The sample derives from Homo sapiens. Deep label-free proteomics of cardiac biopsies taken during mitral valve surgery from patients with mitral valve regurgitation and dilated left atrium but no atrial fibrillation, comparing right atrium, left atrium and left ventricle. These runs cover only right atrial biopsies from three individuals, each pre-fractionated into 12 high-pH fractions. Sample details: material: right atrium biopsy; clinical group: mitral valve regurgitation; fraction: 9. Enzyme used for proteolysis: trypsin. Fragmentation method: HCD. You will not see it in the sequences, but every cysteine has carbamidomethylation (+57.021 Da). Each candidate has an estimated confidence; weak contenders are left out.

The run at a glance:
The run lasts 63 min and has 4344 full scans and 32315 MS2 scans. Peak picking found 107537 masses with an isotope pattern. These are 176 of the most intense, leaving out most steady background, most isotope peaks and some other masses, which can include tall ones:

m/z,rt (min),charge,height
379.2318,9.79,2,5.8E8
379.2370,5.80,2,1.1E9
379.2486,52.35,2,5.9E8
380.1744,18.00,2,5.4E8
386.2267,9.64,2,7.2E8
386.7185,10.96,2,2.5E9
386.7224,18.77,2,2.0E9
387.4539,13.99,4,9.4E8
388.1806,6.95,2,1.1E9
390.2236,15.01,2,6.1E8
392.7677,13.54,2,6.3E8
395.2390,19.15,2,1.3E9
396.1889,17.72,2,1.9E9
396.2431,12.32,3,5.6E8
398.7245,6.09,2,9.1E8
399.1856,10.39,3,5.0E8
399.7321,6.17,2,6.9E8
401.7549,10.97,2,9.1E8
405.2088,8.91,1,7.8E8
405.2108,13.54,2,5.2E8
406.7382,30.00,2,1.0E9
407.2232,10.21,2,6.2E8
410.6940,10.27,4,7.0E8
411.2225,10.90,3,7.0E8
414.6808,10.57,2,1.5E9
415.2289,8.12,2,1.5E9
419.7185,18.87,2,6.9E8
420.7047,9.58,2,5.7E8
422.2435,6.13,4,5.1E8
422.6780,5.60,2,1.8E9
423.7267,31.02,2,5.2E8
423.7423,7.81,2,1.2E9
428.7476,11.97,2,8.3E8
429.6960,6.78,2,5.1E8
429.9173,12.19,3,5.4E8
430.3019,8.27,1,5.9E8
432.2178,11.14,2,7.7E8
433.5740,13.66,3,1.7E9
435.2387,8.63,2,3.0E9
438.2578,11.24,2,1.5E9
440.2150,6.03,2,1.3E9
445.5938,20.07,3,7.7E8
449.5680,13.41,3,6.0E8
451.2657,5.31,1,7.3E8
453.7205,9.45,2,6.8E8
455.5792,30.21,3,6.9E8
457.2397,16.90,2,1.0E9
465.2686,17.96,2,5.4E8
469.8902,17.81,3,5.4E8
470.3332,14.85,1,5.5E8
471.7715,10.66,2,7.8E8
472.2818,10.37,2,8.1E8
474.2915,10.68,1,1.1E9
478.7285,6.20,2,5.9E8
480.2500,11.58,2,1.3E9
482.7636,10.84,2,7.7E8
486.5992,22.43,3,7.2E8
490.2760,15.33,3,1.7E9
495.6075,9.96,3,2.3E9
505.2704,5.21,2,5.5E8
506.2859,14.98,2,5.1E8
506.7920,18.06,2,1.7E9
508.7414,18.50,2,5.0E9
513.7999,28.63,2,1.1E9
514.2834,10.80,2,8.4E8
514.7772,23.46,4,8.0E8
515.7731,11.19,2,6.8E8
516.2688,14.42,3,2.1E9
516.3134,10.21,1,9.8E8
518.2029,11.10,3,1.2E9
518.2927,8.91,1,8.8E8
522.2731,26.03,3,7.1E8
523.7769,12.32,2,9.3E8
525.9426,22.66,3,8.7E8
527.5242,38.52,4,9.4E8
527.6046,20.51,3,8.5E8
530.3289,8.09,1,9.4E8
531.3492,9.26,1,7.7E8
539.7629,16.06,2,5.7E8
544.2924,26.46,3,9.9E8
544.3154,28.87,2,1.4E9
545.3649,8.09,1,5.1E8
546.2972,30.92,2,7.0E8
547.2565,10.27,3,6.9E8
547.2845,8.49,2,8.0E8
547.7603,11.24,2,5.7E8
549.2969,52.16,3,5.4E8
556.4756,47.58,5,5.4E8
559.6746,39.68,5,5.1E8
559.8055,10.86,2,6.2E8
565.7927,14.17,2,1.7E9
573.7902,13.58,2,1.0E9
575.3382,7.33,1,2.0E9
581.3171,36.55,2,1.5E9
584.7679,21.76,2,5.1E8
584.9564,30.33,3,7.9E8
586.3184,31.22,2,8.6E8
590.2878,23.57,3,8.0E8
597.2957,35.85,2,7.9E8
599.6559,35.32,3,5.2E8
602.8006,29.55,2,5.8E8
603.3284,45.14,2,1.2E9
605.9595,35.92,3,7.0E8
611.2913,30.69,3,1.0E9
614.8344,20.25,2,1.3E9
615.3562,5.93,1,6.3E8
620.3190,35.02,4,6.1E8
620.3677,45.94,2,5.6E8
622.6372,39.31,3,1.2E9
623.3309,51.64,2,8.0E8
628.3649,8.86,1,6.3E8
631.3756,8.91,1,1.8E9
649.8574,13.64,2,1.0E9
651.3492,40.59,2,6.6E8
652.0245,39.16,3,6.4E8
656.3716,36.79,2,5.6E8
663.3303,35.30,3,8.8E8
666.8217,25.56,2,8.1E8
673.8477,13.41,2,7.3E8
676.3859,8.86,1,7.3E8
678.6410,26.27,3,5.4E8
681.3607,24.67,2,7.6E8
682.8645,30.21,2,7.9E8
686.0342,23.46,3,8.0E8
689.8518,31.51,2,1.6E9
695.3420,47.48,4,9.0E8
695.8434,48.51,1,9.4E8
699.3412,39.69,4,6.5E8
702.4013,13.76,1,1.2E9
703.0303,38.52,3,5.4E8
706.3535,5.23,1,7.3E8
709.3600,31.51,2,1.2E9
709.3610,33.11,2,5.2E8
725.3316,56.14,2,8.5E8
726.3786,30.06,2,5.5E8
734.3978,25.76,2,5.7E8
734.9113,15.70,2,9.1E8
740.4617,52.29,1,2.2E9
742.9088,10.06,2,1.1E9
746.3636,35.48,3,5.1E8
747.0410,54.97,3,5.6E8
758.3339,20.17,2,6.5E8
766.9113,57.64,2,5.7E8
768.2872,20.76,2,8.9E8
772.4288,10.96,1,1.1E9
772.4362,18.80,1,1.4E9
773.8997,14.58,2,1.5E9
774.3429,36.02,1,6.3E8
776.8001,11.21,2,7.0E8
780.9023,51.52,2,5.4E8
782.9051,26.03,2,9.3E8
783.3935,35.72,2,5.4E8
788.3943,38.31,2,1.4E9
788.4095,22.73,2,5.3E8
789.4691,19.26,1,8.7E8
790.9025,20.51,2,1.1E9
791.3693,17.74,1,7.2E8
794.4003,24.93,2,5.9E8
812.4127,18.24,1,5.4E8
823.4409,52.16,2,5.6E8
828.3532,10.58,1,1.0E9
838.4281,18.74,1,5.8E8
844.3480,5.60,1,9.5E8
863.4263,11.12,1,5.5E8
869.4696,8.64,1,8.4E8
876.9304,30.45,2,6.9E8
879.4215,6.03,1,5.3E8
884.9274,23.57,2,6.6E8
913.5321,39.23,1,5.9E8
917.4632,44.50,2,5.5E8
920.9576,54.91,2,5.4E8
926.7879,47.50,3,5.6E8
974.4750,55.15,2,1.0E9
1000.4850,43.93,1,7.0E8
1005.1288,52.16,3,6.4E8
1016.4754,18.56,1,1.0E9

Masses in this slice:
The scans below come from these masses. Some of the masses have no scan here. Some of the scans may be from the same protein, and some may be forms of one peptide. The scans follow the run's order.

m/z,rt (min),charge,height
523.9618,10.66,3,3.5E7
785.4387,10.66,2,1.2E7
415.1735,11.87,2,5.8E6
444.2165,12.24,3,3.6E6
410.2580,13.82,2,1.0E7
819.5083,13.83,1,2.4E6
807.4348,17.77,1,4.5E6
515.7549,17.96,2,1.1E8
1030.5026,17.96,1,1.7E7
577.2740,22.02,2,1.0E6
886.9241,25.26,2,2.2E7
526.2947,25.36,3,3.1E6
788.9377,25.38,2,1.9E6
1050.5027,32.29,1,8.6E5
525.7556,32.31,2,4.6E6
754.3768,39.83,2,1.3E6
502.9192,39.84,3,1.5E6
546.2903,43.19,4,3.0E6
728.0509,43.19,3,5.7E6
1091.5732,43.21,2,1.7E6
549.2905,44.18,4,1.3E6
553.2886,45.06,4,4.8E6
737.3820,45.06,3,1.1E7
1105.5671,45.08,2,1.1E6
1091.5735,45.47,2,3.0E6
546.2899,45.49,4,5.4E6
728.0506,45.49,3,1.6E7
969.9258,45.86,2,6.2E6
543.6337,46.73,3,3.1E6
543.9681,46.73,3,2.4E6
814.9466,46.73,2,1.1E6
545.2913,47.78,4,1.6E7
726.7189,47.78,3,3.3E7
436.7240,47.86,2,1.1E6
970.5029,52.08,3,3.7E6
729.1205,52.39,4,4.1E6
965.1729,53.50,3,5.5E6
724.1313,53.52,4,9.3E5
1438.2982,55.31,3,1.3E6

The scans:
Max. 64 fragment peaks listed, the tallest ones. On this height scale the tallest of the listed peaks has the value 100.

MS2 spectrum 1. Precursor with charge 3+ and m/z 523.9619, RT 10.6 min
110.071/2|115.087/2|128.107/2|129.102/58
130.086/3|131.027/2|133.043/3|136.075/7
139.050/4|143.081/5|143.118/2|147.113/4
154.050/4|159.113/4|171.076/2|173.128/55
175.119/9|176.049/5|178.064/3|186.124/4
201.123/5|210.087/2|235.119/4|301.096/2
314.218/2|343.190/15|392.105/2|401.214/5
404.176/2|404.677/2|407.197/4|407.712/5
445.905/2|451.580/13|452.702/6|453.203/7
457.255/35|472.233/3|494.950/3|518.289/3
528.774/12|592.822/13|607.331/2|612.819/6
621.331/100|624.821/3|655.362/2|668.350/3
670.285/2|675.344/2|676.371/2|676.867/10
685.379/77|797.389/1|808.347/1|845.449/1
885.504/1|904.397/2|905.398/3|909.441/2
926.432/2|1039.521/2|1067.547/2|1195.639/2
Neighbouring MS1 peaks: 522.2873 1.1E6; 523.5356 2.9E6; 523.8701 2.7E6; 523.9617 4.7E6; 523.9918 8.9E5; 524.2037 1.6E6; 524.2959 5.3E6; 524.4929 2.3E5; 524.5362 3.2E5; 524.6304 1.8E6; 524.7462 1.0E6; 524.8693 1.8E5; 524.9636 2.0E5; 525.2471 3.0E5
Possible peptides:
1) SIKGKLEEQRPER (confidence 99%)
Protein: Translationally-controlled tumor protein (TPT1, P13693)
Fragment matches: a2 (173.13) | y1 (175.12) | internal KG (186.12) | b2 (201.12) | internal KGK (314.22) | y5^2 (343.19) | y3 (401.21) | y6^2 (407.71) | y11^3 (457.26) | y7^2 (472.23) | y12^3 (494.95) | precursor-NH3^3 (518.29) | y8^2 (528.77) | y9^2 (592.82) | y10-NH3^2 (612.82) | y10^2 (621.33) | y5-NH3 (668.35) | y11-H2O^2 (676.37) | y11-NH3^2 (676.87) | y5 (685.38) | y6-NH3 (797.39) | b8 (885.50) | y7-NH3 (926.43) | y8-NH3 (1039.52)

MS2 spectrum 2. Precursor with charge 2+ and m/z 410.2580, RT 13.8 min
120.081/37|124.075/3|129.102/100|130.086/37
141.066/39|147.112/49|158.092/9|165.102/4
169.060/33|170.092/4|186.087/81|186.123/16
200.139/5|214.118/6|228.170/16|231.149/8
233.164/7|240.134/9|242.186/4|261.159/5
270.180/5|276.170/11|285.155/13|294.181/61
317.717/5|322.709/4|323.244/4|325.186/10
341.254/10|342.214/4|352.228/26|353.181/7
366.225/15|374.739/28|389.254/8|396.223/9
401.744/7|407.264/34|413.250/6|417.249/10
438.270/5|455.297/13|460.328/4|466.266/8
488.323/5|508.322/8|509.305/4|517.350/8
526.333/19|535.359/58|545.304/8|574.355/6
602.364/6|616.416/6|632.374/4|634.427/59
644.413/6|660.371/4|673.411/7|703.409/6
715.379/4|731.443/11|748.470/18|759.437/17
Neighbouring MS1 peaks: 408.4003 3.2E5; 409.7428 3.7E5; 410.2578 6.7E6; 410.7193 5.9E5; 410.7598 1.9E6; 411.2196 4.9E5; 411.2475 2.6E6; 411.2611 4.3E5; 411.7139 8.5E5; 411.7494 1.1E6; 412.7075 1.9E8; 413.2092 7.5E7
Possible peptides:
1) ANVKIFK (confidence 99%)
Protein: Malate dehydrogenase, cytoplasmic (MDH1, P40925)
Fragment matches: imm F (120.08) | y1-H2O (129.10) | y1-NH3 (130.09) | y1 (147.11) | a2 (158.09) | b2-NH3 (169.06) | b2 (186.09) | internal NV-CO (186.12) | internal NV (214.12) | internal VK (228.17) | internal IF-CO (233.16) | internal KI (242.19) | internal IF (261.16) | y2-H2O (276.17) | b3 (285.16) | y2 (294.18) | y5^2 (317.72) | internal VKI (341.25) | internal NVK (342.21) | y6-NH3^2 (366.23) | y6^2 (374.74) | y3-H2O (389.25) | b4-NH3 (396.22) | precursor-NH3^2 (401.74) | y3 (407.26) | b4 (413.25) | internal NVKI (455.30) | internal VKIF (488.32) | b5-H2O (508.32) | b5-NH3 (509.31) | y4-H2O (517.35) | b5 (526.33) | y4 (535.36) | y5 (634.43) | y6-NH3 (731.44) | y6 (748.47)

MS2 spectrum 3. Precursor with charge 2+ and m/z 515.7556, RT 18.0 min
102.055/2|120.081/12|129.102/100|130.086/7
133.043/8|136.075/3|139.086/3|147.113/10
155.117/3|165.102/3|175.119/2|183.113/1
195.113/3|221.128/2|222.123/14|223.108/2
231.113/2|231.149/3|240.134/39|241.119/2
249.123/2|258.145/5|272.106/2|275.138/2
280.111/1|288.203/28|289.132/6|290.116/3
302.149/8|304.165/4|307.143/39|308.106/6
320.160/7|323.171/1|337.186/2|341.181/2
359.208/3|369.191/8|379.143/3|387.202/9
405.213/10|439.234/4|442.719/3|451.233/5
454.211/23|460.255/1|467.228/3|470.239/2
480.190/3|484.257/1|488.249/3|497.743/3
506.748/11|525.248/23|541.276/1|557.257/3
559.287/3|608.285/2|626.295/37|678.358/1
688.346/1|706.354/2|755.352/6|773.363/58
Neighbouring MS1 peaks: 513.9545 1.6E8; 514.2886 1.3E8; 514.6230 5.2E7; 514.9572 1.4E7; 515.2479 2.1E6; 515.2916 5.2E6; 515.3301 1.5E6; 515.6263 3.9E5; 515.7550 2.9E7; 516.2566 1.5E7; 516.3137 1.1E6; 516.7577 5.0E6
Possible peptides:
1) EKFTAFCK (confidence 99%)
Protein: Prostaglandin-H2 D-isomerase (PTGDS, P41222)
Fragment matches: a1 (102.06) | imm F (120.08) | y1-H2O (129.10) | y1-NH3 (130.09) | imm C(cam) (133.04) | y1 (147.11) | internal FT-CO (221.13) | internal FT-H2O (231.11) | b2-H2O (240.13) | b2-NH3 (241.12) | internal FT (249.12) | b2 (258.15) | internal FC-CO (280.11) | y2-H2O (289.13) | y2-NH3 (290.12) | internal FTA-H2O (302.15) | y2 (307.14) | internal FC (308.11) | internal FTA (320.16) | internal AFC (379.14) | b3-H2O (387.20) | b3 (405.21) | y7-NH3^2 (442.72) | y7^2 (451.23) | y3 (454.21) | internal FTAF (467.23) | internal TAFC (480.19) | b4-H2O (488.25) | precursor-H2O^2 (506.75) | y4 (525.25) | b5-H2O (559.29) | y5-H2O (608.29) | y5 (626.30) | b6-H2O (706.35) | y6-H2O (755.35) | y6 (773.36)

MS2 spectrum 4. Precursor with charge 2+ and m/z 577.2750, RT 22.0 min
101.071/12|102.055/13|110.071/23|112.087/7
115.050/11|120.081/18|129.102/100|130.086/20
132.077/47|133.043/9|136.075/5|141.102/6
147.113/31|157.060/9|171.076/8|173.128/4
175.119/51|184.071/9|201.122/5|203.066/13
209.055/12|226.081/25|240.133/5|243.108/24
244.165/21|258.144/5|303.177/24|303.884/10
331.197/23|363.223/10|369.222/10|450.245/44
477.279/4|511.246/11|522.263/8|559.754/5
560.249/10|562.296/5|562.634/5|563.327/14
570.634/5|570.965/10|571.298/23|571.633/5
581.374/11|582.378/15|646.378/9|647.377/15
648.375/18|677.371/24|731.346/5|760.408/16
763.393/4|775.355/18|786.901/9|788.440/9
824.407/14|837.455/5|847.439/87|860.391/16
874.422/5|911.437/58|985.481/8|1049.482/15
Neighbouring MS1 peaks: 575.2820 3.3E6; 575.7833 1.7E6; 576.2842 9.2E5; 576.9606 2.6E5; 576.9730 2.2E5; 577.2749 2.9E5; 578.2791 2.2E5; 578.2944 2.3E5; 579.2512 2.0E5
Possible peptides:
1) NQSM(+15.99)NLFQR (confidence 99%)
Protein: Golgin subfamily A member 1 (GOLGA1, Q92805)
Fragment matches: imm Q (101.07) | imm R-NH3 (112.09) | imm F (120.08) | y1 (175.12) | b2-NH3 (226.08) | b2 (243.11) | y2 (303.18) | y3 (450.25) | y8-H2O^2 (511.25) | y4 (563.33) | y5 (677.37) | y6-CH4SO (760.41) | y6 (824.41) | y7-CH4SO (847.44) | y7 (911.44)

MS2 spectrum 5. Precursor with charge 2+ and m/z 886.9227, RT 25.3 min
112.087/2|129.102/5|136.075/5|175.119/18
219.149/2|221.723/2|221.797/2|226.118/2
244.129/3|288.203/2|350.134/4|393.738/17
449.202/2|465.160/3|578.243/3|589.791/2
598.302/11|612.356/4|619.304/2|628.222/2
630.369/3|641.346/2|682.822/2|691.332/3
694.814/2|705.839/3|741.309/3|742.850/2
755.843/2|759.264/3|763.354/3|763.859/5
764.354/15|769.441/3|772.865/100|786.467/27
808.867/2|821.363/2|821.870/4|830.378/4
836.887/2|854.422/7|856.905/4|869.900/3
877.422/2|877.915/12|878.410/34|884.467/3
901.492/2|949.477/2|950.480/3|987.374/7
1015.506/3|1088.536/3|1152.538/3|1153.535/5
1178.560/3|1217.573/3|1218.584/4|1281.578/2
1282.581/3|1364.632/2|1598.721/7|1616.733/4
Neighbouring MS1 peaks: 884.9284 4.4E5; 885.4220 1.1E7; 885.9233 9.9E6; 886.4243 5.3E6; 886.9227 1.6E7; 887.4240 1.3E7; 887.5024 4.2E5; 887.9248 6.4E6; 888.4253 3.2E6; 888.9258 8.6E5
Possible peptides:
1) IDYGEYMDKNNVRR (confidence 99%)
Protein: Single-stranded DNA-binding protein, mitochondrial (SSBP1, Q04837)
Fragment matches: imm R-NH3 (112.09) | imm Y (136.08) | y1 (175.12) | internal DK (244.13) | internal YGE (350.13) | b4 (449.20) | internal DYGE (465.16) | b5 (578.24) | y9-NH3^2 (589.79) | y9^2 (598.30) | y5-NH3 (641.35) | y11-NH3^2 (682.82) | y11^2 (691.33) | b6 (741.31) | y12-H2O^2 (763.86) | y12-NH3^2 (764.35) | y6-NH3 (769.44) | y12^2 (772.87) | y6 (786.47) | y13-NH3^2 (821.87) | y13^2 (830.38) | precursor-H2O^2 (877.92) | precursor-NH3^2 (878.41) | y7-NH3 (884.47) | y7 (901.49) | b8 (987.37) | y8-NH3 (1015.51) | y9-NH3 (1178.56) | y11-NH3 (1364.63) | b13 (1598.72)

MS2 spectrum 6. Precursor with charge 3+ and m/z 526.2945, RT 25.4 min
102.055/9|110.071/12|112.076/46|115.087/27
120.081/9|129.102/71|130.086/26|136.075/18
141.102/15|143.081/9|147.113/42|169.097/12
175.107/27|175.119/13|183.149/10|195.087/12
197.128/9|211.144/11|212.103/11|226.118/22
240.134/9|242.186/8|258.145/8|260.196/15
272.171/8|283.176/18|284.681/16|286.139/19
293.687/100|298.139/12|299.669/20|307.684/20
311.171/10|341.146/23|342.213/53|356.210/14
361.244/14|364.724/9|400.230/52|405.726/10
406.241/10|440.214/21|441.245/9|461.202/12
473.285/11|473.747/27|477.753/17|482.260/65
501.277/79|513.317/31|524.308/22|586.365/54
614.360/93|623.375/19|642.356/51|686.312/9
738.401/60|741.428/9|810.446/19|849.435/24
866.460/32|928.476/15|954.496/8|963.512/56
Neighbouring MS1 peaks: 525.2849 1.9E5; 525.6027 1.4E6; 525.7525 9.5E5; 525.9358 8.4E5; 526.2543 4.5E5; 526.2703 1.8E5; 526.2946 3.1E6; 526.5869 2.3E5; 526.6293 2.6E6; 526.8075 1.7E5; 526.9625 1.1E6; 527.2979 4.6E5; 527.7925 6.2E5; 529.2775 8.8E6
Possible peptides:
1) RKSELPQDVYTIK (confidence 99%)
Protein: Serine/threonine-protein phosphatase 2A 56 kDa regulatory subunit delta isoform (PPP2R5D, Q14738)
Fragment matches: imm E (102.06) | y1-H2O (129.10) | y1-NH3 (130.09) | imm Y (136.08) | y1 (147.11) | internal LP-CO (183.15) | internal LP (211.14) | internal PQ (226.12) | y2-H2O (242.19) | y2 (260.20) | b5^2 (307.68) | internal PQD (341.15) | b6^2 (356.21) | y3 (361.24) | internal PQDV (440.21) | a4 (473.29) | y8-NH3^2 (473.75) | b8^2 (477.75) | y8^2 (482.26) | b4 (501.28) | y4 (524.31) | a5 (586.37) | b5 (614.36) | y5 (623.38) | y6 (738.40) | y7-NH3 (849.44) | y7 (866.46) | b8 (954.50) | y8 (963.51)

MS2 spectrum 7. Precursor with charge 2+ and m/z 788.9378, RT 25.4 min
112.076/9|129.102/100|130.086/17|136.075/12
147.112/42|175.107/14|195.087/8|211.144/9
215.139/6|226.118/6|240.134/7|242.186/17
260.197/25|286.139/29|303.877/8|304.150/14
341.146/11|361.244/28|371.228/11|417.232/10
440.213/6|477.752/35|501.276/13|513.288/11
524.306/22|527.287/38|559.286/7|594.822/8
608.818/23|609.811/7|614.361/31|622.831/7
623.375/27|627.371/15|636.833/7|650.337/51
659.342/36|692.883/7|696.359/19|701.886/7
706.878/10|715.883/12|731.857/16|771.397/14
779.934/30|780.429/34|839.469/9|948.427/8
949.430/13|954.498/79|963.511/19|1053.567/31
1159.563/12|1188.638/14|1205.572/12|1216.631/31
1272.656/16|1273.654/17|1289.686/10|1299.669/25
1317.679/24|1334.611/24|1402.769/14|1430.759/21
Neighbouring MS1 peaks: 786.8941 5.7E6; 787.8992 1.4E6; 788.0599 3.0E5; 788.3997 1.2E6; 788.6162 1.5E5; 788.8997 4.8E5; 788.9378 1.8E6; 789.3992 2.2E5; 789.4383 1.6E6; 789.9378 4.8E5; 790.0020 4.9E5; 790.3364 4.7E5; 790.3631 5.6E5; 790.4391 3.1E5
Same neutral mass as scan 6, in a different charge state and at about the same time. Recurring here: scan 6's b8, b8^2, y1, y2, y3, y4, y5 and y8.
Possible peptides:
1) RKSELPQDVYTIK (confidence 99%)
Protein: Serine/threonine-protein phosphatase 2A 56 kDa regulatory subunit delta isoform (PPP2R5D, Q14738)
Fragment matches: y1-H2O (129.10) | y1-NH3 (130.09) | imm Y (136.08) | y1 (147.11) | internal LP (211.14) | internal TI (215.14) | internal PQ (226.12) | y2-H2O (242.19) | y2 (260.20) | internal PQD (341.15) | y3 (361.24) | internal PQDV (440.21) | b8^2 (477.75) | b4 (501.28) | y4 (524.31) | b9^2 (527.29) | b10^2 (608.82) | b5 (614.36) | y5 (623.38) | b11-H2O^2 (650.34) | b11^2 (659.34) | y12-H2O^2 (701.89) | b12-H2O^2 (706.88) | b12^2 (715.88) | precursor-H2O^2 (779.93) | precursor-NH3^2 (780.43) | b7 (839.47) | b8 (954.50) | y8 (963.51) | b9 (1053.57) | a10 (1188.64) | b10 (1216.63) | a11 (1289.69) | b11-H2O (1299.67) | b11 (1317.68) | a12 (1402.77) | b12 (1430.76)

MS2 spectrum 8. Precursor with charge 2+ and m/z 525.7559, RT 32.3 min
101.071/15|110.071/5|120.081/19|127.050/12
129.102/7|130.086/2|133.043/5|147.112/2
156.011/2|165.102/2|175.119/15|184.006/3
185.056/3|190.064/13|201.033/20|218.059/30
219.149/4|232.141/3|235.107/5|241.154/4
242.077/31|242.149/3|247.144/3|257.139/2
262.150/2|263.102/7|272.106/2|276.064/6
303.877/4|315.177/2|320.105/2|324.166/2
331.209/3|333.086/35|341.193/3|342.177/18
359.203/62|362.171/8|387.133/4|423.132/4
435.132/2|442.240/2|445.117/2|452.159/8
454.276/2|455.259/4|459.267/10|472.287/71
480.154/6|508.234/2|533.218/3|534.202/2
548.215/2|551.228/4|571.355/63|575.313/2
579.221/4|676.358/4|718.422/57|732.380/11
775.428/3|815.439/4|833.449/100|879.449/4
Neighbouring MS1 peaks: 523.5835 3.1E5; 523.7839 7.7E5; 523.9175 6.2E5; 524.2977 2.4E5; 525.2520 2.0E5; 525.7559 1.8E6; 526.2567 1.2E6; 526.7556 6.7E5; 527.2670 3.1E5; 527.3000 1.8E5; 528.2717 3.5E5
Possible peptides:
1) GCDFVLPSR (confidence 99%)
Protein: Isoform PR72 of Serine/threonine-protein phosphatase 2A regulatory subunit B'' subunit alpha (PPP2R3A, Q06190-2)
Fragment matches: imm F (120.08) | imm C(cam) (133.04) | y1 (175.12) | a2 (190.06) | b2 (218.06) | internal FV-CO (219.15) | internal DF-CO (235.11) | internal FV (247.14) | y2 (262.15) | internal DF (263.10) | internal CD (276.06) | b3 (333.09) | y3-H2O (341.19) | y3-NH3 (342.18) | y3 (359.20) | internal DFV (362.17) | internal CDF (423.13) | a4 (452.16) | y4-H2O (454.28) | y4-NH3 (455.26) | y4 (472.29) | b4 (480.15) | a5 (551.23) | y5 (571.36) | b5 (579.22) | y6 (718.42) | y7-H2O (815.44) | y7 (833.45)
Probably co-isolated: GDFCIQVGR (2+, m/z 526.25): y2 (232.14) | y3 (331.21) | y4 (459.27) | y6 (732.38) | y7 (879.45)

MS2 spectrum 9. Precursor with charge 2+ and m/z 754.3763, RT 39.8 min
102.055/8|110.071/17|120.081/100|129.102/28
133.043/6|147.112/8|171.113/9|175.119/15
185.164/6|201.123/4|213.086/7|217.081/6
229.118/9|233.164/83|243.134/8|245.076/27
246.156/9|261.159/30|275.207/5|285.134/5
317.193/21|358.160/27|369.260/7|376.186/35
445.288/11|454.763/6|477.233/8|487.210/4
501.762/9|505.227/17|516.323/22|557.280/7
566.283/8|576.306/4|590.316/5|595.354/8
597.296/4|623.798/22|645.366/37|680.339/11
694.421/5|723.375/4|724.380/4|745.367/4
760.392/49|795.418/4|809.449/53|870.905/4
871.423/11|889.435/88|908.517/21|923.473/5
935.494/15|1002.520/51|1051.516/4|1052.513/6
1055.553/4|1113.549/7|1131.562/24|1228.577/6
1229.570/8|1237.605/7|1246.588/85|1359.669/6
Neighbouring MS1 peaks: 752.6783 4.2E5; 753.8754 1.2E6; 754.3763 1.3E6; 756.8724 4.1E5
Possible peptides:
1) FLDELEDEAKAAR via the M+1 peak (confidence 99%)
Protein: Cytochrome c oxidase assembly factor 3 homolog, mitochondrial (COA3, Q9Y2R0)
Fragment matches: imm E (102.06) | imm F (120.08) | y1 (175.12) | internal LD-CO (201.12) | internal DE-CO (217.08) | internal LD (229.12) | a2 (233.16) | internal EL (243.13) | internal DE (245.08) | y2 (246.16) | b2 (261.16) | y3 (317.19) | internal LDE (358.16) | b3 (376.19) | y4 (445.29) | a4 (477.23) | y9^2 (501.76) | b4 (505.23) | y5 (516.32) | y10-H2O^2 (557.28) | y10^2 (566.28) | y11^2 (623.80) | y6 (645.37) | y12^2 (680.34) | precursor-NH3^2 (745.37) | y7 (760.39) | y8-H2O (871.42) | y8 (889.44) | y9 (1002.52) | y10-H2O (1113.55) | y10 (1131.56) | y11-H2O (1228.58) | y11-NH3 (1229.57) | y11 (1246.59) | y12 (1359.67)

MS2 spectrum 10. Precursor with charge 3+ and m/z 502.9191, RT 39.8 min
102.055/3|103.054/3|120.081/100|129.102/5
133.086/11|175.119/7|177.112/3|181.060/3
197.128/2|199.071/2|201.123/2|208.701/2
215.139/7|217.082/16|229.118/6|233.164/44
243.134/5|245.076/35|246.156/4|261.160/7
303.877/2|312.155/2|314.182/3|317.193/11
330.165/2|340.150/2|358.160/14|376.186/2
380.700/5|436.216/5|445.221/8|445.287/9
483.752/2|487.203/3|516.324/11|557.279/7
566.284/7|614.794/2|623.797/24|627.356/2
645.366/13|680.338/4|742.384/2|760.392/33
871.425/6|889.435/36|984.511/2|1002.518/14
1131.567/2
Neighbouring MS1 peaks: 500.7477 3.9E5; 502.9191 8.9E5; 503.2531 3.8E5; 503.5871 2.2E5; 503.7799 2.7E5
Possible peptides:
1) FLDELEDEAKAAR (confidence 99%)
Protein: Cytochrome c oxidase assembly factor 3 homolog, mitochondrial (COA3, Q9Y2R0)
Fragment matches: imm E (102.06) | imm F (120.08) | y1 (175.12) | internal LD-CO (201.12) | internal EL-CO (215.14) | internal DE-CO (217.08) | internal LD (229.12) | a2 (233.16) | internal EL (243.13) | internal DE (245.08) | y2 (246.16) | b2 (261.16) | y6-H2O^2 (314.18) | y3 (317.19) | internal LDE-H2O (340.15) | internal LDE (358.16) | b3 (376.19) | y7^2 (380.70) | y8-H2O^2 (436.22) | y8^2 (445.22) | y4 (445.29) | internal DELE (487.20) | y5 (516.32) | y10-H2O^2 (557.28) | y10^2 (566.28) | y11-H2O^2 (614.79) | y11^2 (623.80) | y6-H2O (627.36) | y6 (645.37) | y12^2 (680.34) | y7-H2O (742.38) | y7 (760.39) | y8-H2O (871.43) | y8 (889.44) | y9-H2O (984.51) | y9 (1002.52) | y10 (1131.57)

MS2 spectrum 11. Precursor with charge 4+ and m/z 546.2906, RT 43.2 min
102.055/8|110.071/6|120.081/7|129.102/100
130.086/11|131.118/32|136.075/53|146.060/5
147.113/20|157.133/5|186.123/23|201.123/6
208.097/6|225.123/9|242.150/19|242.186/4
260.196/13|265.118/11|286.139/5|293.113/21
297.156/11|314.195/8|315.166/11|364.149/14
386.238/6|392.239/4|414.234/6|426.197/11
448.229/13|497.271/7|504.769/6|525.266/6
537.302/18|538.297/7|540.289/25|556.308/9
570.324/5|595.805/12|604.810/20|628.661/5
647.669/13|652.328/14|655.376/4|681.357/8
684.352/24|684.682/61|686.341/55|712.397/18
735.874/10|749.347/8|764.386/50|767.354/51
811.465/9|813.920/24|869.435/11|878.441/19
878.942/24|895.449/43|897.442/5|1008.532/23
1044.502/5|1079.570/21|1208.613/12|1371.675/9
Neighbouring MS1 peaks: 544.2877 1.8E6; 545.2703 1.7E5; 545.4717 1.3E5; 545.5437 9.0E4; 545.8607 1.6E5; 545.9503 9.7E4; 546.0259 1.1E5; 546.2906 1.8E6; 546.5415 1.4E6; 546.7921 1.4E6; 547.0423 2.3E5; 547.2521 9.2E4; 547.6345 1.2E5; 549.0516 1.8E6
Possible peptides:
1) LQGKEVGVYEALKDDSW(+3.99)LK (confidence 90%)
Protein: Malate dehydrogenase, cytoplasmic (MDH1, P40925)
Fragment matches: imm E (102.06) | y1-H2O (129.10) | y1-NH3 (130.09) | imm Y (136.08) | y1 (147.11) | internal GK (186.12) | b2-NH3 (225.12) | b2 (242.15) | y2-H2O (242.19) | y2 (260.20) | internal YE-CO (265.12) | internal EVG (286.14) | internal YE (293.11) | internal GKE-H2O (297.16) | internal GKE (315.17) | internal YEA (364.15) | internal GKEV (414.23) | y7^2 (448.23) | y8^2 (504.77) | y4 (537.30) | b5-H2O (538.30) | y9^2 (540.29) | b5 (556.31) | y10-H2O^2 (595.81) | y10^2 (604.81) | y16^3 (628.66) | y17^3 (647.67) | y5 (652.33) | b6 (655.38) | y11^2 (686.34) | b7 (712.40) | y12^2 (735.87) | y6-H2O (749.35) | y13^2 (764.39) | y6 (767.35) | b8 (811.47) | y14^2 (813.92) | y15-H2O^2 (869.44) | y15^2 (878.44) | y15^2 M+1 (878.94) | y7 (895.45) | y8 (1008.53) | y9 (1079.57) | y10 (1208.61) | y11 (1371.68)

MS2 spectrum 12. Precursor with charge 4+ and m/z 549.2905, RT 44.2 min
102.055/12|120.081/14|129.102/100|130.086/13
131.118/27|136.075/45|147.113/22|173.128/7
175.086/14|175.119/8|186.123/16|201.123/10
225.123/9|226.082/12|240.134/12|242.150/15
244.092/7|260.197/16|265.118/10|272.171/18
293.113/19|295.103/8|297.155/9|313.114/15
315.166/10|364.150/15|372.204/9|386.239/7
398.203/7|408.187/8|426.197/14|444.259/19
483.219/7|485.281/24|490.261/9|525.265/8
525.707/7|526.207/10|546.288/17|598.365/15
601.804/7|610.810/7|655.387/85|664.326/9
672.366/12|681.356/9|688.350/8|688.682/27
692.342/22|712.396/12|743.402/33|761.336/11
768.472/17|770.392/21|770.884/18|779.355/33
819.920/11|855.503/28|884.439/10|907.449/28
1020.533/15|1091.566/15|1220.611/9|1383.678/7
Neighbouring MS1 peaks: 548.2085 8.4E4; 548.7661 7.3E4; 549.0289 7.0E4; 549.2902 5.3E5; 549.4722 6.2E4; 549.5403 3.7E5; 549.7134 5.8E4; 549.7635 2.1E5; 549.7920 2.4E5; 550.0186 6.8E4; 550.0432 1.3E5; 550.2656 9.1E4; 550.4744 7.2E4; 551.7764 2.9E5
Against scan 11, this peptide measures about 12.00 Da heavier. The peaks in common include scan 11's b2, b7, y1 and y2. Moved by the same mass: scan 11's y5 to 664.33, y6 to 779.36, y7 to 907.45, y8 to 1020.53, y9 to 1091.57.
Possible peptides:
1) LQGKEVGVYEALKDDSW(+15.99)LK (confidence 70%)
Protein: Malate dehydrogenase, cytoplasmic (MDH1, P40925), if the peptide is right
Fragment matches: imm E (102.06) | y1-H2O (129.10) | y1-NH3 (130.09) | imm Y (136.08) | y1 (147.11) | internal GK (186.12) | b2-NH3 (225.12) | b2 (242.15) | y2 (260.20) | internal YE-CO (265.12) | internal YE (293.11) | internal GKE-H2O (297.16) | internal GKE (315.17) | internal YEA (364.15) | y3-H2O (444.26) | y9^2 (546.29) | y10-H2O^2 (601.80) | y10^2 (610.81) | y5 (664.33) | y11^2 (692.34) | b7 (712.40) | y13^2 (770.39) | y6 (779.36) | y14^2 (819.92) | y15^2 (884.44) | y7 (907.45) | y8 (1020.53) | y9 (1091.57) | y10 (1220.61) | y11 (1383.68)

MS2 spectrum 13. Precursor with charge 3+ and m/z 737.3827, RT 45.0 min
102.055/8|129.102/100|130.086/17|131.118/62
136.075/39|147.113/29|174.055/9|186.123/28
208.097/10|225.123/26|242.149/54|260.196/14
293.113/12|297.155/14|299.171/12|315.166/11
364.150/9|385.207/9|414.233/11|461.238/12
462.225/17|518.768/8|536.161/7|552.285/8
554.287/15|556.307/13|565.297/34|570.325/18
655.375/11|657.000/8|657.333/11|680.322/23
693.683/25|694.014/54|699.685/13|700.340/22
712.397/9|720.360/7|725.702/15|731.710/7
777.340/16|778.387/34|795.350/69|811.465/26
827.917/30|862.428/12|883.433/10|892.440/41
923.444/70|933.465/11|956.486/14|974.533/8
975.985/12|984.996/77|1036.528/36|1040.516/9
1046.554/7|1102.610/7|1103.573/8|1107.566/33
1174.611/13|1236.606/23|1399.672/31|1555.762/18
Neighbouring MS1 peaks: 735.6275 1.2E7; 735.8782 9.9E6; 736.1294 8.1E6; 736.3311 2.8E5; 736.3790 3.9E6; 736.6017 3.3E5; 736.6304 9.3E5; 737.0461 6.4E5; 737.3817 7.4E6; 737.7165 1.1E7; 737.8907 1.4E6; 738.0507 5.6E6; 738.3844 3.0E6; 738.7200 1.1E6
Against scan 11, the neutral mass is about 27.99 Da heavier. Shared peaks include scan 11's b2, b5, b6, b7, b8, y1 and y2. Moved by the same mass, divided by the ion's charge: that scan's y4 to 565.30, y5 to 680.32, y6 to 795.35, y7 to 923.44, y7^2 to 462.23.
Possible peptides:
1) LQGKEVGVYEALKDDSW(+31.99)LK (confidence 90%)
Protein: Malate dehydrogenase, cytoplasmic (MDH1, P40925)
Fragment matches: imm E (102.06) | y1-H2O (129.10) | y1-NH3 (130.09) | imm Y (136.08) | y1 (147.11) | internal GK (186.12) | b2-NH3 (225.12) | b2 (242.15) | y2 (260.20) | internal YE (293.11) | internal GKE-H2O (297.16) | b3 (299.17) | internal GKE (315.17) | internal YEA (364.15) | internal EVGV (385.21) | internal GKEV (414.23) | y3-NH3 (461.24) | y7^2 (462.23) | y8^2 (518.77) | internal DDSW(+31.99) (536.16) | b10^2 (552.29) | y9^2 (554.29) | b5 (556.31) | y4 (565.30) | b6 (655.38) | y17^3 (657.00) | y17^3 M+1 (657.33) | y5 (680.32) | y18^3 (699.69) | y11^2 (700.34) | b7 (712.40) | precursor-NH3^3 (731.71) | y6-H2O (777.34) | y13^2 (778.39) | y6 (795.35) | b8 (811.47) | y14^2 (827.92) | y15-H2O^2 (883.43) | y15^2 (892.44) | y7 (923.44) | y16^2 (956.49) | b9 (974.53) | y17^2 (985.00) | y8 (1036.53) | y18-NH3^2 (1040.52) | b10 (1103.57) | y9 (1107.57) | b11 (1174.61) | y10 (1236.61) | y11 (1399.67) | y13 (1555.76)

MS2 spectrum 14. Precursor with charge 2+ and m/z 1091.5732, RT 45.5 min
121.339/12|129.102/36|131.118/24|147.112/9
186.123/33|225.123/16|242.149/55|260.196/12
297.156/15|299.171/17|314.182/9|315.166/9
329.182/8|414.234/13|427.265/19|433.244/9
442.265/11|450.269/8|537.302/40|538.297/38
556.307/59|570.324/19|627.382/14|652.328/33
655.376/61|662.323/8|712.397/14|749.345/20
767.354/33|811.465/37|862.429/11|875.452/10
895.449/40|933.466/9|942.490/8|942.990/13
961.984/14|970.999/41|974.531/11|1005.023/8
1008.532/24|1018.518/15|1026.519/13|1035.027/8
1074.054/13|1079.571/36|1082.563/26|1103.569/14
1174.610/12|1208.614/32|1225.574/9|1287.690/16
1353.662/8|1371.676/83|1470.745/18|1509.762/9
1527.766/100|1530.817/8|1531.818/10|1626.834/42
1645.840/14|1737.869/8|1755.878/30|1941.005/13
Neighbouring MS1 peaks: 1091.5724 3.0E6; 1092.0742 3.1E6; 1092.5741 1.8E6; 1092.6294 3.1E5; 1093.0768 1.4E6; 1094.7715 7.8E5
Same neutral mass as scan 11, at another charge, but 2 min later. The peaks in common include that scan's y4, y5, y6, y7, y8, y9, y10 and y11.
Possible peptides:
1) LQGKEVGVYEALKDDSW(+3.99)LK (confidence 90%)
Protein: Malate dehydrogenase, cytoplasmic (MDH1, P40925)
Fragment matches: y1-H2O (129.10) | y1 (147.11) | internal GK (186.12) | b2-NH3 (225.12) | b2 (242.15) | y2 (260.20) | internal GKE-H2O (297.16) | b3 (299.17) | internal QGK (314.18) | internal GKE (315.17) | internal GKEV (414.23) | b4 (427.27) | y3-NH3 (433.24) | internal EALK (442.27) | y3 (450.27) | y4 (537.30) | b5-H2O (538.30) | b5 (556.31) | a6 (627.38) | y5 (652.33) | b6 (655.38) | b7 (712.40) | y6-H2O (749.35) | y6 (767.35) | b8 (811.47) | y7 (895.45) | y16^2 (942.49) | y16^2 M+1 (942.99) | b17^2 (961.98) | y17^2 (971.00) | b9 (974.53) | y8 (1008.53) | b18^2 (1018.52) | y18-NH3^2 (1026.52) | y18^2 (1035.03) | y9 (1079.57) | precursor-H2O^2 (1082.56) | b10 (1103.57) | b11 (1174.61) | y10 (1208.61) | b12 (1287.69) | y11-H2O (1353.66) | y11 (1371.68) | y12 (1470.75) | y13-H2O (1509.76) | y13 (1527.77) | b14 (1530.82) | b14 M+1 (1531.82) | y14 (1626.83) | b15 (1645.84) | y15-H2O (1737.87) | y15 (1755.88) | y17 (1941.01)

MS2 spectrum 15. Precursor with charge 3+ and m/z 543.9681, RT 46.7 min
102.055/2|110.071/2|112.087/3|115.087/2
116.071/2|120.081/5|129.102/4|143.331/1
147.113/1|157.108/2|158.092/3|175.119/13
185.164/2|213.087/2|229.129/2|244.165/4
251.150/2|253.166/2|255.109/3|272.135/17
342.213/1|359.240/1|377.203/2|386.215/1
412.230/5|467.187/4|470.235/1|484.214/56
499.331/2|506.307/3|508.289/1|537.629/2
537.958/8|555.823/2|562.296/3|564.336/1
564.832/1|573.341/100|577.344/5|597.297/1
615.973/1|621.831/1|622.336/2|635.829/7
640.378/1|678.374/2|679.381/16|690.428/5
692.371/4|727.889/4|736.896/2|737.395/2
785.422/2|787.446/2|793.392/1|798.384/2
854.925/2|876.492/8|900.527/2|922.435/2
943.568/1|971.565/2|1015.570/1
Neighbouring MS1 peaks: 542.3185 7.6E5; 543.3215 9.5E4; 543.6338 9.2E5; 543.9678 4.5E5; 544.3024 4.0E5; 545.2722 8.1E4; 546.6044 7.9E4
Possible peptides:
1) RDPDLRGELAFLAR via the M+1 peak (confidence 99%)
Protein: Isoform PR72 of Serine/threonine-protein phosphatase 2A regulatory subunit B'' subunit alpha (PPP2R3A, Q06190-2)
Fragment matches: imm E (102.06) | imm R-NH3 (112.09) | imm F (120.08) | y1-H2O (157.11) | y1-NH3 (158.09) | y1 (175.12) | internal DP (213.09) | y2-NH3 (229.13) | b2-NH3 (255.11) | b2 (272.14) | y3-NH3 (342.21) | y3 (359.24) | b6^2 (377.20) | b4-NH3 (467.19) | b8^2 (470.24) | b4 (484.21) | y4 (506.31) | y9-NH3^2 (508.29) | precursor-H2O^3 (537.63) | precursor-NH3^3 (537.96) | b10^2 (562.30) | y10-H2O^2 (564.34) | y10-NH3^2 (564.83) | y10^2 (573.34) | y5 (577.34) | b5 (597.30) | y11-NH3^2 (622.34) | b11^2 (635.83) | y12^2 (679.38) | y6 (690.43) | b12^2 (692.37) | b13^2 (727.89) | y13^2 (736.90) | y13^2 M+1 (737.40) | b7-NH3 (793.39) | y8 (876.49) | b8-NH3 (922.44) | y9-NH3 (1015.57)

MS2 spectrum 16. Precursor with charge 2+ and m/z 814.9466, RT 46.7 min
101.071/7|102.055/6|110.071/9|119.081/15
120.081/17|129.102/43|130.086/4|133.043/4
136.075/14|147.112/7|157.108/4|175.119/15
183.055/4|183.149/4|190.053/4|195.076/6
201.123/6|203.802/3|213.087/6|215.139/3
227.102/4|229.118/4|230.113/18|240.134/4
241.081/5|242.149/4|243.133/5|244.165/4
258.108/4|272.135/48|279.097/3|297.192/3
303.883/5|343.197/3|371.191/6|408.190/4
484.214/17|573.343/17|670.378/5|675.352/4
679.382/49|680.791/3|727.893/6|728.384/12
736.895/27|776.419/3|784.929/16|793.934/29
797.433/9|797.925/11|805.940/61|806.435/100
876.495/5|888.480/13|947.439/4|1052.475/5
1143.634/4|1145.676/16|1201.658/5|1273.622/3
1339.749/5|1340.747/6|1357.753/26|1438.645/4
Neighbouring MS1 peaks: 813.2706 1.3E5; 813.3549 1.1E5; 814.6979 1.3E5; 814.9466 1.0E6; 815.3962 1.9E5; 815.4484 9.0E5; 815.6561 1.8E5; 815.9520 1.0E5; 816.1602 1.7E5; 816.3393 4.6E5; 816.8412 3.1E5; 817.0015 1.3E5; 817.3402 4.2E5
Possible peptides:
1) RDPDLRGELAFLAR (confidence 90%)
Protein: Isoform PR72 of Serine/threonine-protein phosphatase 2A regulatory subunit B'' subunit alpha (PPP2R3A, Q06190-2)
Fragment matches: imm E (102.06) | imm F (120.08) | y1-H2O (157.11) | y1 (175.12) | internal DL-CO (201.12) | internal DP (213.09) | internal EL-CO (215.14) | internal DL (229.12) | internal EL (243.13) | b2 (272.14) | internal GELA (371.19) | b4 (484.21) | y10^2 (573.34) | y12-H2O^2 (670.38) | y12^2 (679.38) | b13^2 (727.89) | y13-NH3^2 (728.38) | y13^2 (736.90) | precursor-H2O^2 (805.94) | precursor-NH3^2 (806.44) | y8 (876.50) | y10 (1145.68) | y12-H2O (1339.75) | y12-H2O M+1 (1340.75) | y12 (1357.75)

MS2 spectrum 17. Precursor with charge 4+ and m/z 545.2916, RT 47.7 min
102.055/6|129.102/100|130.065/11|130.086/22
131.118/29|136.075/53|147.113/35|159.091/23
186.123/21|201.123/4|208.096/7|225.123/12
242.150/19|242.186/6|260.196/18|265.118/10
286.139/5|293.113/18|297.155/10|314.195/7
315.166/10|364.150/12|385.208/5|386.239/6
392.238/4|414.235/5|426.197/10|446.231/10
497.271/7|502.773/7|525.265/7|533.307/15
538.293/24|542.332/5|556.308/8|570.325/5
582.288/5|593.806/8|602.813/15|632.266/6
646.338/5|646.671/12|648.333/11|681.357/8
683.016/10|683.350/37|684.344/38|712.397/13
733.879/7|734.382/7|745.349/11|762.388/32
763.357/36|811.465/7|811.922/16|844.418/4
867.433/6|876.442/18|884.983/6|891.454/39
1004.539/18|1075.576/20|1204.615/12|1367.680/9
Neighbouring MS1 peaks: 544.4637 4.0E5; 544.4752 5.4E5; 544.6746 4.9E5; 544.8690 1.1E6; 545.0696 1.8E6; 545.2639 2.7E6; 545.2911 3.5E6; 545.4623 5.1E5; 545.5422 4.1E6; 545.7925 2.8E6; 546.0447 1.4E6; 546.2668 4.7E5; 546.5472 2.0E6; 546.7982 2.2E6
Compared with scan 14, this peptide measures about 3.99 Da lighter. The peaks in common include scan 14's b2, b5, b7, b8, y1 and y2. Shifted by that mass: that scan's y4 to 533.31, y5 to 648.33, y6 to 763.36, y7 to 891.45, y8 to 1004.54.
Possible peptides:
1) LQGKEVGVYEALKDDSWLK (confidence 99%)
Protein: Malate dehydrogenase, cytoplasmic (MDH1, P40925)
Fragment matches: imm E (102.06) | y1-H2O (129.10) | y1-NH3 (130.09) | imm Y (136.08) | y1 (147.11) | imm W (159.09) | internal GK (186.12) | b2-NH3 (225.12) | b2 (242.15) | y2-H2O (242.19) | y2 (260.20) | internal YE-CO (265.12) | internal EVG (286.14) | internal YE (293.11) | internal GKE-H2O (297.16) | internal GKE (315.17) | internal YEA (364.15) | internal EVGV (385.21) | internal GKEV (414.24) | y7^2 (446.23) | y8^2 (502.77) | y4 (533.31) | y9^2 (538.29) | b5 (556.31) | y10-H2O^2 (593.81) | y10^2 (602.81) | y17^3 (646.34) | y5 (648.33) | y11^2 (684.34) | b7 (712.40) | y12^2 (733.88) | y12^2 M+1 (734.38) | y6-H2O (745.35) | y13^2 (762.39) | y6 (763.36) | b8 (811.47) | y14^2 (811.92) | y15-H2O^2 (867.43) | y15^2 (876.44) | y7 (891.45) | y8 (1004.54) | y9 (1075.58) | y10 (1204.62) | y11 (1367.68)

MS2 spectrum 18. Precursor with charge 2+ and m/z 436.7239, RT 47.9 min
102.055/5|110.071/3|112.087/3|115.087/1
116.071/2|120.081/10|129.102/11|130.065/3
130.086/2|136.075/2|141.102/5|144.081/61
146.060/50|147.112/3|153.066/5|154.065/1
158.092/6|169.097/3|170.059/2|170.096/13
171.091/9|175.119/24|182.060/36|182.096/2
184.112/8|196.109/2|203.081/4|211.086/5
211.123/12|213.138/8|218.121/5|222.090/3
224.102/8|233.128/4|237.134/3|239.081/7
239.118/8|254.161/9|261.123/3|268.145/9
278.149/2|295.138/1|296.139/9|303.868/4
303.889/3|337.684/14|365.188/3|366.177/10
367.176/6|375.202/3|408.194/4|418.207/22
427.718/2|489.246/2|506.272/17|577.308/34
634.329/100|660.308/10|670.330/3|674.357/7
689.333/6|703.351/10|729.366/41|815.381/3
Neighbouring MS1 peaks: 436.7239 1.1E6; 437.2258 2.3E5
Possible peptides:
1) THGAAPYR (confidence 95%)
Protein: Zinc finger and BTB domain-containing protein 32 (ZBTB32, Q9Y2Y4)
Fragment matches: imm H (110.07) | imm R-NH3 (112.09) | imm Y (136.08) | y1-NH3 (158.09) | y1 (175.12) | b2 (239.12) | a3 (268.15) | b3 (296.14) | b4 (367.18) | y3-NH3 (418.21) | precursor-H2O^2 (427.72) | y4-NH3 (489.25) | y4 (506.27) | y5 (577.31) | y6 (634.33)

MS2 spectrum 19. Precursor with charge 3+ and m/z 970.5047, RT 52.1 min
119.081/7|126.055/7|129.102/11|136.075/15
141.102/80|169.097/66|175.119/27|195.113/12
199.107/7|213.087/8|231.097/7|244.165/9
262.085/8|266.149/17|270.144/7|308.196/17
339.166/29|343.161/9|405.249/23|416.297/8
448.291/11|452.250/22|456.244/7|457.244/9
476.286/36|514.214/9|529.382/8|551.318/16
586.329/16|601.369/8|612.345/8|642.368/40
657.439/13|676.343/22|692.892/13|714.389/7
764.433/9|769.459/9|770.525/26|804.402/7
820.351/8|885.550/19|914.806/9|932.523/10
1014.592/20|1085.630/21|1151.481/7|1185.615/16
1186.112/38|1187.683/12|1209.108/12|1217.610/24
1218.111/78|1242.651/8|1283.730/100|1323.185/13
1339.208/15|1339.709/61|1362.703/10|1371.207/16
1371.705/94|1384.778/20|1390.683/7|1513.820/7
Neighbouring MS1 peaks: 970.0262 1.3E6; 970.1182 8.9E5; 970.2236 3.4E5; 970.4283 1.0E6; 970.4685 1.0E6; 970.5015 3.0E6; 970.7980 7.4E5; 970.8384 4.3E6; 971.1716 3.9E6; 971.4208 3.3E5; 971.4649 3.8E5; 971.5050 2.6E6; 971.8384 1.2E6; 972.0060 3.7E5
Possible peptides:
1) APPPLPPVYSM(+15.99)ETETPTAEDIQLLKR (confidence 99%)
Protein: Serine/threonine-protein phosphatase 2A 56 kDa regulatory subunit delta isoform (PPP2R5D, Q14738)
Fragment matches: imm Y (136.08) | a2 (141.10) | b2 (169.10) | y1 (175.12) | internal PP (195.11) | internal TP (199.11) | internal ET-H2O (213.09) | internal ET (231.10) | b3 (266.15) | internal PTA (270.14) | internal PPL (308.20) | internal PPPL (405.25) | y3 (416.30) | a5 (448.29) | internal PPVY (457.24) | b5 (476.29) | internal PTAED (514.21) | y4 (529.38) | internal PPLPPV (601.37) | y11^2 (642.37) | y5 (657.44) | y12^2 (692.89) | b8 (769.46) | y6 (770.53) | y7 (885.55) | b9 (932.52) | y8 (1014.59) | y9 (1085.63) | y21-CH4SO^2 (1185.62) | y21-CH4SO^2 M+1 (1186.11) | y21-NH3^2 (1209.11) | y21^2 (1217.61) | y11 (1283.73) | y24-CH4SO^2 (1339.21) | y24-NH3^2 (1362.70) | y24^2 (1371.21) | y12 (1384.78) | y13 (1513.82)

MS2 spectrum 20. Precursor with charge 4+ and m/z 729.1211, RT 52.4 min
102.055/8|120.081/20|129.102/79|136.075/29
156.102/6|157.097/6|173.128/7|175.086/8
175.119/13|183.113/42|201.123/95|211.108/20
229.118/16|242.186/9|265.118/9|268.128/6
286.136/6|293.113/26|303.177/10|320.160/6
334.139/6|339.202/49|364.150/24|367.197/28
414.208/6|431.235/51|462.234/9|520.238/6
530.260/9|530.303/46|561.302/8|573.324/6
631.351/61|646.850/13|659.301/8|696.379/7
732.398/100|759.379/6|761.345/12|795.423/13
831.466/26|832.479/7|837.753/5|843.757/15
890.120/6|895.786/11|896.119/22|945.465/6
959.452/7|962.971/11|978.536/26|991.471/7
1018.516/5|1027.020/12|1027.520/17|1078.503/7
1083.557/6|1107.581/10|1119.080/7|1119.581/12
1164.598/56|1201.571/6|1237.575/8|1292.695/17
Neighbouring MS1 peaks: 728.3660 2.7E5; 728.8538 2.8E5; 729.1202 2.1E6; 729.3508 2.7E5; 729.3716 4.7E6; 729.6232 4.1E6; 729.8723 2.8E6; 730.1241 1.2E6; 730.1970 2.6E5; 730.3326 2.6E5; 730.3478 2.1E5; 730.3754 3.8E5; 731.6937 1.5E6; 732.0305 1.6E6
Possible peptides:
1) EVGVYEALKDDSW(+15.99)LKGEFVTTVQQR (confidence 70%)
Protein: Malate dehydrogenase, cytoplasmic (MDH1, P40925), if the peptide is right
Fragment matches: a1 (102.06) | imm F (120.08) | internal VG-CO (129.10) | imm Y (136.08) | internal VG (157.10) | y1 (175.12) | a2 (201.12) | b2-H2O (211.11) | b2 (229.12) | internal LK (242.19) | internal YE-CO (265.12) | b3-H2O (268.13) | b3 (286.14) | internal YE (293.11) | y2 (303.18) | internal GVY (320.16) | internal GEF (334.14) | internal YEA (364.15) | b4-H2O (367.20) | y3-NH3 (414.21) | y3 (431.24) | internal KGEF (462.23) | b5-H2O (530.26) | y4 (530.30) | y5 (631.35) | y11^2 (646.85) | b6-H2O (659.30) | y6 (732.40) | y13-H2O^2 (795.42) | y7 (831.47) | y21^3 (843.76) | y23^3 (895.79) | y23^3 M+1 (896.12) | y16^2 (962.97) | y8 (978.54) | y17^2 (1027.02) | y17^2 M+1 (1027.52) | y18^2 (1083.56) | y9 (1107.58) | y19^2 (1119.08) | y19^2 M+1 (1119.58) | y10 (1164.60) | b11-H2O (1201.57) | y11 (1292.70)

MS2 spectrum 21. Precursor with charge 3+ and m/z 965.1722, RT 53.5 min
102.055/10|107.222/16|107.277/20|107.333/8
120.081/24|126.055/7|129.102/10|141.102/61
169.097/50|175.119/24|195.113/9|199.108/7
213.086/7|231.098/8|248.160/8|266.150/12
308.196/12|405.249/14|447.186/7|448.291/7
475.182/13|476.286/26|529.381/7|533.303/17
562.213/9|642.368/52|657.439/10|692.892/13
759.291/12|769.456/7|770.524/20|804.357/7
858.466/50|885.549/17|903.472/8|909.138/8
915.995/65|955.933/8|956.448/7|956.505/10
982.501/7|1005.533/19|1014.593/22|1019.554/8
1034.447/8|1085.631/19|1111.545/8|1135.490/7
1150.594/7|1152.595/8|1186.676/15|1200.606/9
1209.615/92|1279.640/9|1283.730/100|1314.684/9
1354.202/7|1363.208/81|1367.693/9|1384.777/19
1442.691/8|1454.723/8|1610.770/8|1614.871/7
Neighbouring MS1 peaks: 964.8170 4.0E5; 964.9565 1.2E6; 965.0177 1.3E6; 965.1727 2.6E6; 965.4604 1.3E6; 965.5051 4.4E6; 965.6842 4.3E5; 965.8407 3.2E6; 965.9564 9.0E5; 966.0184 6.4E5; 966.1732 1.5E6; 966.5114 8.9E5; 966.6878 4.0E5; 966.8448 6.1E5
Compared with scan 19, the neutral mass is about 16.00 Da lighter. Recurring here: scan 19's y6, y7, y8, y9, y11, y11^2, y12 and y12^2. Shifted by that mass, divided by the ion's charge: that scan's y21^2 to 1209.62, y24^2 to 1363.21.
Possible peptides:
1) APPPLPPVYSMETETPTAEDIQLLKR (confidence 99%)
Protein: Serine/threonine-protein phosphatase 2A 56 kDa regulatory subunit delta isoform (PPP2R5D, Q14738)
Fragment matches: imm E (102.06) | a2 (141.10) | b2 (169.10) | y1 (175.12) | internal PP (195.11) | internal TP (199.11) | internal ET-H2O (213.09) | internal ET (231.10) | b3 (266.15) | internal PPL (308.20) | internal PPPL (405.25) | a5 (448.29) | b5 (476.29) | y4 (529.38) | y11^2 (642.37) | y5 (657.44) | y12^2 (692.89) | b8 (769.46) | y6 (770.52) | y7 (885.55) | y24^3 (909.14) | y8 (1014.59) | b10 (1019.55) | y9 (1085.63) | b11 (1150.59) | y10 (1186.68) | y21-H2O^2 (1200.61) | y21^2 (1209.62) | b12 (1279.64) | y11 (1283.73) | y23^2 (1314.68) | y24-H2O^2 (1354.20) | y24^2 (1363.21) | y12 (1384.78) | b15 (1610.77) | y14 (1614.87)

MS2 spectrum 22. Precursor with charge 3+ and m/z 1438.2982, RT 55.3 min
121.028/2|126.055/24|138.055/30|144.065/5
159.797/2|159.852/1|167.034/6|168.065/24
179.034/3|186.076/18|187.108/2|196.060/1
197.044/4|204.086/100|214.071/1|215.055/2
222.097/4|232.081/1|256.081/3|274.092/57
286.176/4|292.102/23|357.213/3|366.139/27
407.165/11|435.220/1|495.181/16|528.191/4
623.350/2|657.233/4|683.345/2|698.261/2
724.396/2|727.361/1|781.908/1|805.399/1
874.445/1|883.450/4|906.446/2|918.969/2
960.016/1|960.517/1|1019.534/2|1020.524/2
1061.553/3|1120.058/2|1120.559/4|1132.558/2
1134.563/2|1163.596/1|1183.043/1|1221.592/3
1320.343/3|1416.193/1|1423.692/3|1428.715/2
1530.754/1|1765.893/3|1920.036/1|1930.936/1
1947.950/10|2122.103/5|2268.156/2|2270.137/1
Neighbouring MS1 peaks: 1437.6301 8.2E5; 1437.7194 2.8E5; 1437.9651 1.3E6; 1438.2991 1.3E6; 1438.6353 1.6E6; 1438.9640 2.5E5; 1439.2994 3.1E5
Possible peptides:
1) SVVAPATDGGLN(+2391.86)LTSTFLR via the M+2 peak (confidence 90%)
Protein: Prostaglandin-H2 D-isomerase (PTGDS, P41222)
Fragment matches: HexNAc fragment (138.06) | HexNAc fragment (144.07) | HexNAc-2H2O (168.07) | HexNAc-H2O (186.08) | b2 (187.11) | HexNAc (204.09) | NeuAc-H2O (274.09) | b3 (286.18) | NeuAc (292.10) | b4 (357.21) | HexHexNAc (366.14) | Hex2HexNAc (528.19) | y5 (623.35) | HexHexNAcNeuAc (657.23) | y6 (724.40) | y15^2 (781.91) | Y0^2 (960.02) | Y0^2 M+1 (960.52) | Y1^2 (1061.55) | Y1 (2122.10) | Y1+Fuc (2268.16)

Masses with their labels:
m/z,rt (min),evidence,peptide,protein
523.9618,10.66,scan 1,SIKGKLEEQRPER,TPT1
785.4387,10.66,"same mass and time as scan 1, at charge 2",SIKGKLEEQRPER,TPT1
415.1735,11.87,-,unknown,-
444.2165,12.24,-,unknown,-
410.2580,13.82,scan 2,ANVKIFK,MDH1
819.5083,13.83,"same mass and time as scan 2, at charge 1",ANVKIFK,MDH1
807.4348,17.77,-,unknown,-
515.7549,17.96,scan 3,EKFTAFCK,PTGDS
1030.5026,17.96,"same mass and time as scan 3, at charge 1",EKFTAFCK,PTGDS
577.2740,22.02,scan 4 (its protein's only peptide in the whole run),NQSM(+15.99)NLFQR,GOLGA1 (rests on one peptide)
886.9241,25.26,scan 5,IDYGEYMDKNNVRR,SSBP1
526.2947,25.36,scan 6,RKSELPQDVYTIK,PPP2R5D
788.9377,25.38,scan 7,RKSELPQDVYTIK,PPP2R5D
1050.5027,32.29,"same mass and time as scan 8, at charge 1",GCDFVLPSR,PPP2R3A
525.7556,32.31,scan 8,GCDFVLPSR,PPP2R3A
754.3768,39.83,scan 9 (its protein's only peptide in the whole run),FLDELEDEAKAAR via the M+1 peak,COA3 (rests on one peptide)
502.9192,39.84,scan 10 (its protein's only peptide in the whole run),FLDELEDEAKAAR,COA3 (rests on one peptide)
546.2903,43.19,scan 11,LQGKEVGVYEALKDDSW(+3.99)LK,MDH1
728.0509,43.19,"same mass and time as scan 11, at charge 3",LQGKEVGVYEALKDDSW(+3.99)LK,MDH1
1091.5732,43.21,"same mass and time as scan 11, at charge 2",LQGKEVGVYEALKDDSW(+3.99)LK,MDH1
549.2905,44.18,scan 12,LQGKEVGVYEALKDDSW(+15.99)LK (uncertain),"MDH1, if the peptide is right"
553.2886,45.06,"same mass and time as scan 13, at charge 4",LQGKEVGVYEALKDDSW(+31.99)LK,MDH1
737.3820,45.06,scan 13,LQGKEVGVYEALKDDSW(+31.99)LK,MDH1
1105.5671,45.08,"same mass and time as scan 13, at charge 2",LQGKEVGVYEALKDDSW(+31.99)LK,MDH1
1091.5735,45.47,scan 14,LQGKEVGVYEALKDDSW(+3.99)LK,MDH1
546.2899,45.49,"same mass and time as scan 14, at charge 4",LQGKEVGVYEALKDDSW(+3.99)LK,MDH1
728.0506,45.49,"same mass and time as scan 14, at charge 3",LQGKEVGVYEALKDDSW(+3.99)LK,MDH1
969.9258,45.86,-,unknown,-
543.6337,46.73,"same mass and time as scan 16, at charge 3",RDPDLRGELAFLAR,PPP2R3A
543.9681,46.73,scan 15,RDPDLRGELAFLAR via the M+1 peak,PPP2R3A
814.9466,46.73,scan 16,RDPDLRGELAFLAR,PPP2R3A
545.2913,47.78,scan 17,LQGKEVGVYEALKDDSWLK,MDH1
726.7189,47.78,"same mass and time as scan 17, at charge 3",LQGKEVGVYEALKDDSWLK,MDH1
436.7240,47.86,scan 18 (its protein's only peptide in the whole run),THGAAPYR,ZBTB32 (rests on one peptide)
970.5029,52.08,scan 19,APPPLPPVYSM(+15.99)ETETPTAEDIQLLKR,PPP2R5D
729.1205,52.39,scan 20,EVGVYEALKDDSW(+15.99)LKGEFVTTVQQR (uncertain),"MDH1, if the peptide is right"
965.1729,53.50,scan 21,APPPLPPVYSMETETPTAEDIQLLKR,PPP2R5D
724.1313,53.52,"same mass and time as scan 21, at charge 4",APPPLPPVYSMETETPTAEDIQLLKR,PPP2R5D
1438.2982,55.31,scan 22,SVVAPATDGGLN(+2391.86)LTSTFLR via the M+2 peak,PTGDS

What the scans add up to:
- Scans 2, 11, 13, 14 and 17: 2 peptides of Malate dehydrogenase, cytoplasmic (MDH1, P40925). These scans cover residues 104-110 and 202-220 of its 334 residues. Scans 12 and 20 may belong here too.
- Scans 3 and 22: 2 peptides of Prostaglandin-H2 D-isomerase (PTGDS, P41222). These scans cover residues 67-85 and 161-168 of its 190 residues.
- Scans 6, 7, 19 and 21: 2 peptides of Serine/threonine-protein phosphatase 2A 56 kDa regulatory subunit delta isoform (PPP2R5D, Q14738). These scans cover residues 524-549 and 571-583 of its 602 residues.
- Scans 8, 15 and 16: 2 peptides of Isoform PR72 of Serine/threonine-protein phosphatase 2A regulatory subunit B'' subunit alpha (PPP2R3A, Q06190-2). These scans cover residues 10-32 of its 529 residues.